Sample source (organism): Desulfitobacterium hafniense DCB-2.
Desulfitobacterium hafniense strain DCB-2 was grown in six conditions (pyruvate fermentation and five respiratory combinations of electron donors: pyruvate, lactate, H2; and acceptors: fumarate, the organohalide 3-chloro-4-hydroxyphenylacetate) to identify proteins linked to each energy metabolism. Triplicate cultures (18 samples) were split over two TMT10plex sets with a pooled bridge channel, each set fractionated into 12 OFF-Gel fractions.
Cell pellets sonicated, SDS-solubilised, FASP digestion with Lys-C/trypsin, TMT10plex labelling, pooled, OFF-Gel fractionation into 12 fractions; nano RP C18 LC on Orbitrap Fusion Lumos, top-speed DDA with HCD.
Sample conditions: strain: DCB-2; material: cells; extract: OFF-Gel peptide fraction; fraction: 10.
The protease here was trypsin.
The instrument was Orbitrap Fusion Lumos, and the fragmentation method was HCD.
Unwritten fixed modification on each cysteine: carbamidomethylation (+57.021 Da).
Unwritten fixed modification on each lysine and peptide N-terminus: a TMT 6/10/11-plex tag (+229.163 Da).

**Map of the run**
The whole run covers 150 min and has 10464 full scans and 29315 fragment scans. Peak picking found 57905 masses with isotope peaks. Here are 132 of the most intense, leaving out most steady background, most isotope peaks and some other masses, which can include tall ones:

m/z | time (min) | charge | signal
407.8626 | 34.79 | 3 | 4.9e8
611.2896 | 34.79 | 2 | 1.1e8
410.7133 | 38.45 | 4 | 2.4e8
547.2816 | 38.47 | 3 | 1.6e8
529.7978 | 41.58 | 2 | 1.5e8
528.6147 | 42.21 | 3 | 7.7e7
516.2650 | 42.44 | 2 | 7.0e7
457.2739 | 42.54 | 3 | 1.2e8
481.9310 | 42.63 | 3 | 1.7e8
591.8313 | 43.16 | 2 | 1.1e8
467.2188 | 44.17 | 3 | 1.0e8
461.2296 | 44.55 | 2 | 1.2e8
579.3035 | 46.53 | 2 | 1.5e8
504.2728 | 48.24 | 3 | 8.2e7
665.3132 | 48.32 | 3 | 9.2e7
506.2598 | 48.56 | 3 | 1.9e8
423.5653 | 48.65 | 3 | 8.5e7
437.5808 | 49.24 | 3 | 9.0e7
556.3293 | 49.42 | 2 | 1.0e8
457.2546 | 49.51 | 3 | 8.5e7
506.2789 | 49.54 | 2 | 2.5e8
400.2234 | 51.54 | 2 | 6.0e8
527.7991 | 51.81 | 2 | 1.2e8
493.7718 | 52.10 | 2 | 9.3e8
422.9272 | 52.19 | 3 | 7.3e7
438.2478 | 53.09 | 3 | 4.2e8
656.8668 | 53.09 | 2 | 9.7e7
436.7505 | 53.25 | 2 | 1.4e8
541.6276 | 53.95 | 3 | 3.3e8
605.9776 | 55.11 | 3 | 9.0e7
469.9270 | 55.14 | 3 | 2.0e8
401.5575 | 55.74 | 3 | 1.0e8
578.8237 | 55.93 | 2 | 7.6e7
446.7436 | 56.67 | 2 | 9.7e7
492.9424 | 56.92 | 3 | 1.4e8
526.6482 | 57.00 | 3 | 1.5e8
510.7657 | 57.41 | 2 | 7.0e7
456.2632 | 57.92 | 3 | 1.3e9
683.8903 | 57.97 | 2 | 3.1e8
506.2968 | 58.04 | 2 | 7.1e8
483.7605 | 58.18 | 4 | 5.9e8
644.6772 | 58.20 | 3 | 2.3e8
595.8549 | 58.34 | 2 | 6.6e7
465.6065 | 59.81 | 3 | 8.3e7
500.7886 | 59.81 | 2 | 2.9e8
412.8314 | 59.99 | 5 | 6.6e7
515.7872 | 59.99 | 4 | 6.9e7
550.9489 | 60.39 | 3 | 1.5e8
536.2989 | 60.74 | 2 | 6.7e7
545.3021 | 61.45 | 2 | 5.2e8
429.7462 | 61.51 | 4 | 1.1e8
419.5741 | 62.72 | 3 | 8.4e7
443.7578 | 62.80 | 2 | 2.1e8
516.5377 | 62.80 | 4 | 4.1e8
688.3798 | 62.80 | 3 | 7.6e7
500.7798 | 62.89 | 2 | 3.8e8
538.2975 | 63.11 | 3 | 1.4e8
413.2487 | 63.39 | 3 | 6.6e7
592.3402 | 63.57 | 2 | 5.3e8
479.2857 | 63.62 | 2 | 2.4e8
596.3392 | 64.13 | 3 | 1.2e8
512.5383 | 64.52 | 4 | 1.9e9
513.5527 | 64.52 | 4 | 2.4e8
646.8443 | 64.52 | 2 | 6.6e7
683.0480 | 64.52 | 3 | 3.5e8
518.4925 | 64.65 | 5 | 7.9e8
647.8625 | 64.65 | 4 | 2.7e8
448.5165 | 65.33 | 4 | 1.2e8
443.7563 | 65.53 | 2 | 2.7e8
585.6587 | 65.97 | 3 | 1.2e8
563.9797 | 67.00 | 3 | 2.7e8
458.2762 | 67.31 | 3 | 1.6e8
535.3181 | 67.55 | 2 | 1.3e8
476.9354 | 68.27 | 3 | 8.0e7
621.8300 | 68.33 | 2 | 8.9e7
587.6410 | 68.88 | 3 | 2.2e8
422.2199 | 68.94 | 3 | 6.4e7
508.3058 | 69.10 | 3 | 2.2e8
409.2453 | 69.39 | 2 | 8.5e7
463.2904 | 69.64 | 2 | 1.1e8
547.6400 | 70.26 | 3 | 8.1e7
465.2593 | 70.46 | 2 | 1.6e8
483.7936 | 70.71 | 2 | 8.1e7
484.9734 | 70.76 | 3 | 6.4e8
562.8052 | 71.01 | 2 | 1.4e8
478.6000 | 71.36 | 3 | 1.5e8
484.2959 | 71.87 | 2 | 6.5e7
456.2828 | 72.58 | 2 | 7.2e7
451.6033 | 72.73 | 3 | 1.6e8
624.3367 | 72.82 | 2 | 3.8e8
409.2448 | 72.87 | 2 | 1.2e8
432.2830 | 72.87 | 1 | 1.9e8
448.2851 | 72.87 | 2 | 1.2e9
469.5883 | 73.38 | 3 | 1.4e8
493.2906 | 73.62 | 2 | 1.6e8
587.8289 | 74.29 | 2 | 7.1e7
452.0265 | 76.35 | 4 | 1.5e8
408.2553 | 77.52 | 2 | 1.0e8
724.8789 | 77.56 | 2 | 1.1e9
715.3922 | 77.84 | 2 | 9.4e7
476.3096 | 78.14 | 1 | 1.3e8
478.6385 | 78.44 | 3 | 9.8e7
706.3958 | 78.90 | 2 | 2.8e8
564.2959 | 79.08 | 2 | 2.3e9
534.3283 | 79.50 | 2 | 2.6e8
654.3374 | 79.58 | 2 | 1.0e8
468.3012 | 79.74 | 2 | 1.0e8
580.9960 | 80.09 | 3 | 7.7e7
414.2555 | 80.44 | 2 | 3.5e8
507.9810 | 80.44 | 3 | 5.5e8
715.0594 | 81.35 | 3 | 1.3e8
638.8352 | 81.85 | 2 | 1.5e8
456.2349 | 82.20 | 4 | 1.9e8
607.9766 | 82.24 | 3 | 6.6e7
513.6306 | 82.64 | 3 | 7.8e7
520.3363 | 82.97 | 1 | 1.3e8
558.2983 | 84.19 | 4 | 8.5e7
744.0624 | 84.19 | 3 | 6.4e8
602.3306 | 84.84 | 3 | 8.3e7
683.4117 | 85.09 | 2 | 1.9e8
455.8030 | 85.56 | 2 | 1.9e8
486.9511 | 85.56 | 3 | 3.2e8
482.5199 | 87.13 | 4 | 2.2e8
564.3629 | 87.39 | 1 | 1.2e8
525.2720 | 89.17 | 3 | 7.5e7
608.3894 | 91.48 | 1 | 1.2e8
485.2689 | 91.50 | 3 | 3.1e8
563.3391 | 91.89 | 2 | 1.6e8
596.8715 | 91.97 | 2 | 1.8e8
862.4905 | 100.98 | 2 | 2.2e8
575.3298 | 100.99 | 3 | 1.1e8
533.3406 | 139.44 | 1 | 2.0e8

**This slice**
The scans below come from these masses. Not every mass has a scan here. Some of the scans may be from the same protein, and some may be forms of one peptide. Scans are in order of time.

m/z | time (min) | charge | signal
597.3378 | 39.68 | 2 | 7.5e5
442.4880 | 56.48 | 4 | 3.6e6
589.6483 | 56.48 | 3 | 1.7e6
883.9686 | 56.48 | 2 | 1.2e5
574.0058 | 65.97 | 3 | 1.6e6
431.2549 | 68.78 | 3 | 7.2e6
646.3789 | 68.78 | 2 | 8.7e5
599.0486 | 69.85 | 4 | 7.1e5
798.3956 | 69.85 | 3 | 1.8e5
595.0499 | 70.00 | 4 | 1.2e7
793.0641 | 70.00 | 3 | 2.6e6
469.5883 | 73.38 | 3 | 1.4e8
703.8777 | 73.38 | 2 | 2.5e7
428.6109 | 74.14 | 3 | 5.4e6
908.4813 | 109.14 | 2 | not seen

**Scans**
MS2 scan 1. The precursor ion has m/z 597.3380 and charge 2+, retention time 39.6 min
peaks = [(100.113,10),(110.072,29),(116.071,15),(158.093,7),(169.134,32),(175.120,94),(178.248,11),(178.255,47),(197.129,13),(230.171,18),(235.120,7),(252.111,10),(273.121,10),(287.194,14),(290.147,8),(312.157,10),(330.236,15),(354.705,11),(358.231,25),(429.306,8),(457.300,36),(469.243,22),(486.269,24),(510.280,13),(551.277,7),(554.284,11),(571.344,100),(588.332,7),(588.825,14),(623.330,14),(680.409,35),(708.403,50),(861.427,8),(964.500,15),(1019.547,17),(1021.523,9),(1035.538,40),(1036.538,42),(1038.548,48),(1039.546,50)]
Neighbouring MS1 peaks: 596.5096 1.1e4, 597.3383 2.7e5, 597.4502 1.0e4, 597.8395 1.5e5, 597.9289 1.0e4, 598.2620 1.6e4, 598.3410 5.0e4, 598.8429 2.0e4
Best candidate: GAVNHPVDR
Confidence in the match: 99%
Labelled peaks: 110.072 (Imm-H), 158.093 (y1-NH3), 169.134 (int(PV-CO)), 175.120 (y1), 197.129 (int(PV)), 230.171 (cleaved tag), 235.120 (int(HP)), 252.111 (int(NH)), 273.121 (y2-NH3), 287.194 (b1), 290.147 (y2), 312.157 (int(PVD)), 330.236 (a2), 354.705 (b5++), 358.231 (b2), 429.306 (a3), 457.300 (b3), 469.243 (y4-NH3), 486.269 (y4), 510.280 (b8++), 571.344 (b4), 588.332 (parent-H2O++), 588.825 (parent-NH3++), 623.330 (y5), 680.409 (a5), 708.403 (b5), 1019.547 (b8)

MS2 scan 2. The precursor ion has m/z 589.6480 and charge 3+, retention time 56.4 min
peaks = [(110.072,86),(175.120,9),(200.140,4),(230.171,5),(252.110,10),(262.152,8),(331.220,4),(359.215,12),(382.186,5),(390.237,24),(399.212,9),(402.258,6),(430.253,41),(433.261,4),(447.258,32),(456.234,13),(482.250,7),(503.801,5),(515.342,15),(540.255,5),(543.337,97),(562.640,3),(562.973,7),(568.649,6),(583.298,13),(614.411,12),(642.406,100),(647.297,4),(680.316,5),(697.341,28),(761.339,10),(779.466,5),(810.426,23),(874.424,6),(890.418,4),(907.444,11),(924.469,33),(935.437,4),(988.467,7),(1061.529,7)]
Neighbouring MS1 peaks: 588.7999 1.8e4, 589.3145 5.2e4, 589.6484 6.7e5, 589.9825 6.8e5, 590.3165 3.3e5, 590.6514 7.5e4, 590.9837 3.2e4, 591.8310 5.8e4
Best candidate: EALVHNLNTM[Oxidation]HSR
Confidence in the match: 99%
Labelled peaks: 110.072 (Imm-H), 175.120 (y1), 230.171 (cleaved tag), 252.110 (int(HN)), 262.152 (y2), 331.220 (a1), 359.215 (b1), 382.186 (y3-NH3), 390.237 (b5++), 399.212 (y3), 402.258 (a2), 430.253 (b2), 447.258 (b6++), 482.250 (y4-CH4SO), 503.801 (b7++), 515.342 (a3), 543.337 (b3), 583.298 (y5-CH4SO), 614.411 (a4), 642.406 (b4), 647.297 (y5), 697.341 (y6-CH4SO), 761.339 (y6), 779.466 (b5), 810.426 (y7-CH4SO), 874.424 (y7), 924.469 (y8-CH4SO), 988.467 (y8), 1061.529 (y9-CH4SO)

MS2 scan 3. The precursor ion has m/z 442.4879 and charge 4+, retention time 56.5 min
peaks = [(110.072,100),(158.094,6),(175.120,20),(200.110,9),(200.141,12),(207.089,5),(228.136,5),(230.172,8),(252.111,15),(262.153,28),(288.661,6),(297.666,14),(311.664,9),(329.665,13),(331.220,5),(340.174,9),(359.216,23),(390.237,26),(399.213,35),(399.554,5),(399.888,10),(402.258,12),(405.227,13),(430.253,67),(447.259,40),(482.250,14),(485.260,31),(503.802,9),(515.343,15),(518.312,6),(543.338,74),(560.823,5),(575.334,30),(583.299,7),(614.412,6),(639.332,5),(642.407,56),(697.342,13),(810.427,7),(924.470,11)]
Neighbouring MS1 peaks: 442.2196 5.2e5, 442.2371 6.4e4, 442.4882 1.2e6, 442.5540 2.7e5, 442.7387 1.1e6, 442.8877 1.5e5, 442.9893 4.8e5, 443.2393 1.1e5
The same neutral mass as scan 2, at another charge and at about the same time. The peaks in common include scan 2's b3, b4, b5++, b6++, b7++, y1, y2 and y3.
Best candidate: EALVHNLNTM[Oxidation]HSR
Confidence in the match: 99%
Labelled peaks: 110.072 (Imm-H), 158.094 (y1-NH3), 175.120 (y1), 200.110 (y3++), 200.141 (int(NL-CO)), 228.136 (int(NL)), 230.172 (cleaved tag), 252.111 (int(HN)), 262.153 (y2), 331.220 (a1), 359.216 (b1), 390.237 (b5++), 399.213 (y3), 402.258 (a2), 430.253 (b2), 447.259 (b6++), 482.250 (y4-CH4SO), 503.802 (b7++), 515.343 (a3), 543.338 (b3), 560.823 (b8++), 583.299 (y5-CH4SO), 614.412 (a4), 642.407 (b4), 697.342 (y6-CH4SO), 810.427 (y7-CH4SO), 924.470 (y8-CH4SO)

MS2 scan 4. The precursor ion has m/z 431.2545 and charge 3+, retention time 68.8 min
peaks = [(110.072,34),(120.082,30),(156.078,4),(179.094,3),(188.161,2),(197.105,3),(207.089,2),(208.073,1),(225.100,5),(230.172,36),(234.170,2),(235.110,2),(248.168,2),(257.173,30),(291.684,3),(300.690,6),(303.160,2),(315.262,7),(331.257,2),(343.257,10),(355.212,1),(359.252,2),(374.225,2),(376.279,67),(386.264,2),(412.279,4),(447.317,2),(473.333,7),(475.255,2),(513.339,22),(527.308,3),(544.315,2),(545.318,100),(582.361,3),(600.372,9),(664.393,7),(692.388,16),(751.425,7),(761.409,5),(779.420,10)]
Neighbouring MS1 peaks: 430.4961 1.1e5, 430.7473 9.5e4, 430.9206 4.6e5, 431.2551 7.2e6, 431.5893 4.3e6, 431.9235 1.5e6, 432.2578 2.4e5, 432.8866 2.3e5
Best candidate: ISDFSHK
Confidence in the match: 99%
Labelled peaks: 110.072 (Imm-H), 120.082 (Imm-F), 197.105 (int(SH-CO)), 207.089 (int(SH-H2O)), 225.100 (int(SH)), 230.172 (cleaved tag), 235.110 (int(FS)), 257.173 (y2++), 291.684 (y3-H2O++), 300.690 (y3++), 315.262 (a1), 343.257 (b1), 359.252 (y1-NH3), 374.225 (y4++), 376.279 (y1), 412.279 (b2-H2O), 475.255 (y6++), 513.339 (y2), 527.308 (b3-H2O), 545.318 (b3), 582.361 (y3-H2O), 600.372 (y3), 664.393 (a4), 692.388 (b4), 751.425 (a5), 761.409 (b5-H2O), 779.420 (b5)

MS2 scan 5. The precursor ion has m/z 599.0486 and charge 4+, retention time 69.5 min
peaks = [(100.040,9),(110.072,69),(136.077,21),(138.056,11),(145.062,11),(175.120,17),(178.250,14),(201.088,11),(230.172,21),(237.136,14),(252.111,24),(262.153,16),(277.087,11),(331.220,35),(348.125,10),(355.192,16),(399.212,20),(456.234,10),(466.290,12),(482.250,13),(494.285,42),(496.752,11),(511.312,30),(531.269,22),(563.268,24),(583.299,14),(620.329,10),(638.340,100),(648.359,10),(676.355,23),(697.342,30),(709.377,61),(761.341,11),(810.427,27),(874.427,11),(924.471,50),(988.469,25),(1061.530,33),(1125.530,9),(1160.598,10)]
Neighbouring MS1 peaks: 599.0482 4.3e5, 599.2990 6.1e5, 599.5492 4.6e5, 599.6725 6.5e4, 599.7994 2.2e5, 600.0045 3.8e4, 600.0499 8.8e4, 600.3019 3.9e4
Compared with scan 3, the neutral mass is about 626.24 Da heavier. Shared peaks include scan 3's y1, y2 and y3.
Best candidate: TYQAM[Dioxidation]EALVHNLNTM[Oxidation]HSR
Confidence in the match: 85%
Labelled peaks: 110.072 (Imm-H), 136.077 (Imm-Y), 175.120 (y1), 201.088 (int(EA)), 230.172 (cleaved tag), 237.136 (int(VH)), 252.111 (int(HN)), 262.153 (y2), 331.220 (b1), 399.212 (y3), 466.290 (a2), 482.250 (y4-CH4SO), 494.285 (b2), 531.269 (y9-CH4SO++), 563.268 (y9++), 583.299 (y5-CH4SO), 676.355 (b4-NH3), 697.342 (y6-CH4SO), 761.341 (y6), 810.427 (y7-CH4SO), 874.427 (y7), 924.471 (b14++), 988.469 (y8), 1061.530 (y9-CH4SO), 1125.530 (y9), 1160.598 (y10-CH4SO)

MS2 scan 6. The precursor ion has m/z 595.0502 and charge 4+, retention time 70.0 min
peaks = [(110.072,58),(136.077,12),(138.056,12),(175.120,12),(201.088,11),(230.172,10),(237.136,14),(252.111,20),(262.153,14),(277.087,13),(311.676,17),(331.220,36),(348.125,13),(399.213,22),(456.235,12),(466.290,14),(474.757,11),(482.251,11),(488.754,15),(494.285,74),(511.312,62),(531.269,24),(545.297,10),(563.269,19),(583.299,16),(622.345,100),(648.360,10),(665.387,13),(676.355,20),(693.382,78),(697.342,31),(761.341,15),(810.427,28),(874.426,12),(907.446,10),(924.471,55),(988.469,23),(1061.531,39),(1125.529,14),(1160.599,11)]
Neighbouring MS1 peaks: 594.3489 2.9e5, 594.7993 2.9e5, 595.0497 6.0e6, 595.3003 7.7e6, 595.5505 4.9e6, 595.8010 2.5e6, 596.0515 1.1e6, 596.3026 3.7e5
Compared with scan 5, this peptide measures about 15.99 Da lighter. Shared peaks include that scan's y1, y2, y3, y6, y7, y8, y9 and y9++.
Best candidate: TYQAM[Oxidation]EALVHNLNTM[Oxidation]HSR
Confidence in the match: 99%
Labelled peaks: 110.072 (Imm-H), 136.077 (Imm-Y), 175.120 (y1), 201.088 (int(EA)), 230.172 (cleaved tag), 237.136 (int(VH)), 252.111 (int(HN)), 262.153 (y2), 277.087 (int(M[Oxidation]E)), 331.220 (b1), 348.125 (int(AM[Oxidation]E)), 399.213 (y3), 466.290 (a2), 482.251 (y4-CH4SO), 494.285 (b2), 531.269 (y9-CH4SO++), 563.269 (y9++), 583.299 (y5-CH4SO), 622.345 (b3), 665.387 (a4), 676.355 (b4-NH3), 693.382 (b4), 697.342 (y6-CH4SO), 761.341 (y6), 810.427 (y7-CH4SO), 874.426 (y7), 924.471 (y8-CH4SO), 988.469 (y8), 1061.531 (y9-CH4SO), 1125.529 (y9), 1160.599 (y10-CH4SO)

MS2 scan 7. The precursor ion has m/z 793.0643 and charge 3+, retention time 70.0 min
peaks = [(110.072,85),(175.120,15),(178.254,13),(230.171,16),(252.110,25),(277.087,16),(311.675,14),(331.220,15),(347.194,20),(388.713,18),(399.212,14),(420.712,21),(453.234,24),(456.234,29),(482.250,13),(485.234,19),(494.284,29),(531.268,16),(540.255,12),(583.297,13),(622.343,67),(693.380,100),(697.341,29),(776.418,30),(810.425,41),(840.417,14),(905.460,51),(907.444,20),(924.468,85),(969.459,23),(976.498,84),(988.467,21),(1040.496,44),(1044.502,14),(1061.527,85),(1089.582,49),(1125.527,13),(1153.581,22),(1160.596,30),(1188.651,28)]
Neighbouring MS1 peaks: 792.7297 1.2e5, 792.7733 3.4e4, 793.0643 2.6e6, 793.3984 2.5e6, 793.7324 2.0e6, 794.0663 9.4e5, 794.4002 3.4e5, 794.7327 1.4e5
The same neutral mass as scan 6, in a different charge state and at about the same time. The peaks in common include scan 6's b1, b2, b3, b4, y1, y3, y8 and y9.
Best candidate: TYQAM[Oxidation]EALVHNLNTM[Oxidation]HSR
Confidence in the match: 99%
Labelled peaks: 110.072 (Imm-H), 175.120 (y1), 230.171 (cleaved tag), 331.220 (b1), 399.212 (y3), 482.250 (y4-CH4SO), 494.284 (b2), 583.297 (y5-CH4SO), 622.343 (b3), 693.380 (b4), 697.341 (y6-CH4SO), 776.418 (b5-CH4SO), 810.425 (y7-CH4SO), 840.417 (b5), 905.460 (b6-CH4SO), 924.468 (y8-CH4SO), 969.459 (b6), 976.498 (b7-CH4SO), 988.467 (y8), 1040.496 (b7), 1061.527 (y9-CH4SO), 1089.582 (b8-CH4SO), 1125.527 (y9), 1153.581 (b8), 1160.596 (y10-CH4SO), 1188.651 (b9-CH4SO)

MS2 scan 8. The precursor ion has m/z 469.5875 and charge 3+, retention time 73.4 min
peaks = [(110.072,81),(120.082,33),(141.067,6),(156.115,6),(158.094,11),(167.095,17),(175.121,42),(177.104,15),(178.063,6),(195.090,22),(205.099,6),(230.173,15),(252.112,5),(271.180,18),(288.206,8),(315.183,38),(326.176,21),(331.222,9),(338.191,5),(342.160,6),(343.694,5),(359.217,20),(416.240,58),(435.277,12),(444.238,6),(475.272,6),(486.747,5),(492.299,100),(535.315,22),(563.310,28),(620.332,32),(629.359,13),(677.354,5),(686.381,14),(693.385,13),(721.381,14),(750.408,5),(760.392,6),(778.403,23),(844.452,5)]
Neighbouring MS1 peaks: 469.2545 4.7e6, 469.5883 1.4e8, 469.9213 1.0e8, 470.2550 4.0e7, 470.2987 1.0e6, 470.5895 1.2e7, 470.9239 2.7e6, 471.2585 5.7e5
Best candidate: EGFGTGHGFLR
Confidence in the match: 99%
Labelled peaks: 110.072 (Imm-H), 120.082 (Imm-F), 158.094 (y1-NH3), 167.095 (int(GH-CO)), 175.121 (y1), 177.104 (int(GF-CO)), 195.090 (int(GH)), 205.099 (int(GF)), 230.173 (cleaved tag), 252.112 (int(GHG)), 271.180 (y2-NH3), 288.206 (y2), 315.183 (y5++), 331.222 (a1), 342.160 (int(HGF)), 343.694 (y6++), 359.217 (b1), 416.240 (b2), 435.277 (y3), 475.272 (y4-NH3), 486.747 (b8++), 492.299 (y4), 535.315 (a3), 563.310 (b3), 620.332 (b4), 629.359 (y5), 686.381 (y6), 693.385 (a5), 721.381 (b5), 750.408 (a6), 760.392 (b6-H2O), 778.403 (b6), 844.452 (y8)

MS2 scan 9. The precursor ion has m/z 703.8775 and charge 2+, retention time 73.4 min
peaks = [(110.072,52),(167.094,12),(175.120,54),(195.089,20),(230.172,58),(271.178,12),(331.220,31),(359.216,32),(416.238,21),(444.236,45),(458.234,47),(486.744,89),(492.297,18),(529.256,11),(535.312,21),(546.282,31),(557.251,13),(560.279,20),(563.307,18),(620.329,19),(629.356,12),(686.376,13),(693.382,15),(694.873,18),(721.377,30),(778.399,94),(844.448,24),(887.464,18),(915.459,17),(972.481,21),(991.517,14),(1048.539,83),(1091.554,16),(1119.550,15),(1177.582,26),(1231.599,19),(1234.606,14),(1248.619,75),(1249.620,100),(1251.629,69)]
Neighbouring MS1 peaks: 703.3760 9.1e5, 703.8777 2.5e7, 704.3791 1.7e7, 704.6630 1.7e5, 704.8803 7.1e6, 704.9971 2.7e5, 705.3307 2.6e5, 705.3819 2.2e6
Same neutral mass as scan 8, in a different charge state and at about the same time. Recurring here: scan 8's b5, b6, b8++, y1, y4, y5, y6 and y8.
Best candidate: EGFGTGHGFLR
Confidence in the match: 99%
Labelled peaks: 110.072 (Imm-H), 167.094 (int(GH-CO)), 175.120 (y1), 195.089 (int(GH)), 230.172 (cleaved tag), 271.178 (y2-NH3), 331.220 (a1), 359.216 (b1), 416.238 (b2), 458.234 (b7++), 486.744 (b8++), 492.297 (y4), 535.312 (a3), 560.279 (b9++), 563.307 (b3), 620.329 (b4), 629.356 (y5), 686.376 (y6), 693.382 (a5), 694.873 (parent-H2O++), 721.377 (b5), 778.399 (b6), 844.448 (y8), 887.464 (a7), 915.459 (b7), 972.481 (b8), 991.517 (y9), 1048.539 (y10), 1091.554 (a9), 1119.550 (b9)

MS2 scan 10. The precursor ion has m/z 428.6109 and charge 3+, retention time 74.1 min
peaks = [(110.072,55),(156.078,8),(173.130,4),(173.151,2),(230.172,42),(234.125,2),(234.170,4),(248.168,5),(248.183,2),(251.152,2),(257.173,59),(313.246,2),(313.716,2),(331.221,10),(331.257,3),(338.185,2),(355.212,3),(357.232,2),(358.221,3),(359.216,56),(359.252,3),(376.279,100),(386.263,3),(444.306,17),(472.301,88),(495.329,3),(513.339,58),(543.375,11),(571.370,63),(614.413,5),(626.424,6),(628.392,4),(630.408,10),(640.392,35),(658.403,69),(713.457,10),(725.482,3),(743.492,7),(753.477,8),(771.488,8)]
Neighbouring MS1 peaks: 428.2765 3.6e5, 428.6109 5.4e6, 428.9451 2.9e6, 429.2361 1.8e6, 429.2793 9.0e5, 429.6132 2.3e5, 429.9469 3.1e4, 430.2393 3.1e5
Best candidate: ELVSLHK
Confidence in the match: 99%
Labelled peaks: 110.072 (Imm-H), 230.172 (cleaved tag), 251.152 (int(LH)), 257.173 (y2++), 313.716 (y3++), 331.221 (a1), 338.185 (int(SLH)), 357.232 (y4++), 359.216 (b1), 359.252 (y1-NH3), 376.279 (y1), 444.306 (a2), 472.301 (b2), 495.329 (y2-H2O), 513.339 (y2), 543.375 (a3), 571.370 (b3), 626.424 (y3), 630.408 (a4), 640.392 (b4-H2O), 658.403 (b4), 713.457 (y4), 743.492 (a5), 753.477 (b5-H2O), 771.488 (b5)

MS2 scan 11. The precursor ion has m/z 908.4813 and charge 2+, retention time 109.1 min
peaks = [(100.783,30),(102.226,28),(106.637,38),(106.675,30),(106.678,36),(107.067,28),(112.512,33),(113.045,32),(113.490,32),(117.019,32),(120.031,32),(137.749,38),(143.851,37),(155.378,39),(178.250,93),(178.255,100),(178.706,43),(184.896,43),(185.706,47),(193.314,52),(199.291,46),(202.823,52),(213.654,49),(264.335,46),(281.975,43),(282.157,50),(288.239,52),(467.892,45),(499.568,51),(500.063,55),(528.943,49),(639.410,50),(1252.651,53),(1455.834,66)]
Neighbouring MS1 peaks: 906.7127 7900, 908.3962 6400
Best candidate: no reliable match

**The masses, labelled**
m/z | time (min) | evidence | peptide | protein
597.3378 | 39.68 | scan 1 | GAVNHPVDR | Anaerobic ribonucleoside-triphosphate reductase (B8G1P5)
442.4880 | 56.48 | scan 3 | EALVHNLNTM[Oxidation]HSR | Anaerobic ribonucleoside-triphosphate reductase (B8G1P5)
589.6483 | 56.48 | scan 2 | EALVHNLNTM[Oxidation]HSR | Anaerobic ribonucleoside-triphosphate reductase (B8G1P5)
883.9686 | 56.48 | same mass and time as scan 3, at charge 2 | EALVHNLNTM[Oxidation]HSR | Anaerobic ribonucleoside-triphosphate reductase (B8G1P5)
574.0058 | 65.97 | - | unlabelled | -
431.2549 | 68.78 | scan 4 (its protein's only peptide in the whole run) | ISDFSHK | Helix-turn-helix domain-containing protein (B8G1P7) (rests on one peptide)
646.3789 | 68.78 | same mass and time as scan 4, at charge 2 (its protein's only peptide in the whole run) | ISDFSHK | Helix-turn-helix domain-containing protein (B8G1P7) (rests on one peptide)
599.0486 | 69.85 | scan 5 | TYQAM[Dioxidation]EALVHNLNTM[Oxidation]HSR | Anaerobic ribonucleoside-triphosphate reductase (B8G1P5)
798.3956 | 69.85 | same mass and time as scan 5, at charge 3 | TYQAM[Dioxidation]EALVHNLNTM[Oxidation]HSR | Anaerobic ribonucleoside-triphosphate reductase (B8G1P5)
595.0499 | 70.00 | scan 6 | TYQAM[Oxidation]EALVHNLNTM[Oxidation]HSR | Anaerobic ribonucleoside-triphosphate reductase (B8G1P5)
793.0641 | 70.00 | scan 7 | TYQAM[Oxidation]EALVHNLNTM[Oxidation]HSR | Anaerobic ribonucleoside-triphosphate reductase (B8G1P5)
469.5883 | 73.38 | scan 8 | EGFGTGHGFLR | Anaerobic ribonucleoside-triphosphate reductase (B8G1P5)
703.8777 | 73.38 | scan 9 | EGFGTGHGFLR | Anaerobic ribonucleoside-triphosphate reductase (B8G1P5)
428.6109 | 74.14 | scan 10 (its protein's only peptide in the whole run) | ELVSLHK | Circadian input-output histidine kinase CikA (B8G222) (rests on one peptide)
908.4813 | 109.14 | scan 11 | unlabelled | -

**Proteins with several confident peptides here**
- Scans 1, 2, 3, 5, 6, 7, 8 and 9: 4 peptides of Anaerobic ribonucleoside-triphosphate reductase (Dhaf_0351, B8G1P5). These scans cover residues 189-199, 334-351 and 710-718 of its 789 residues.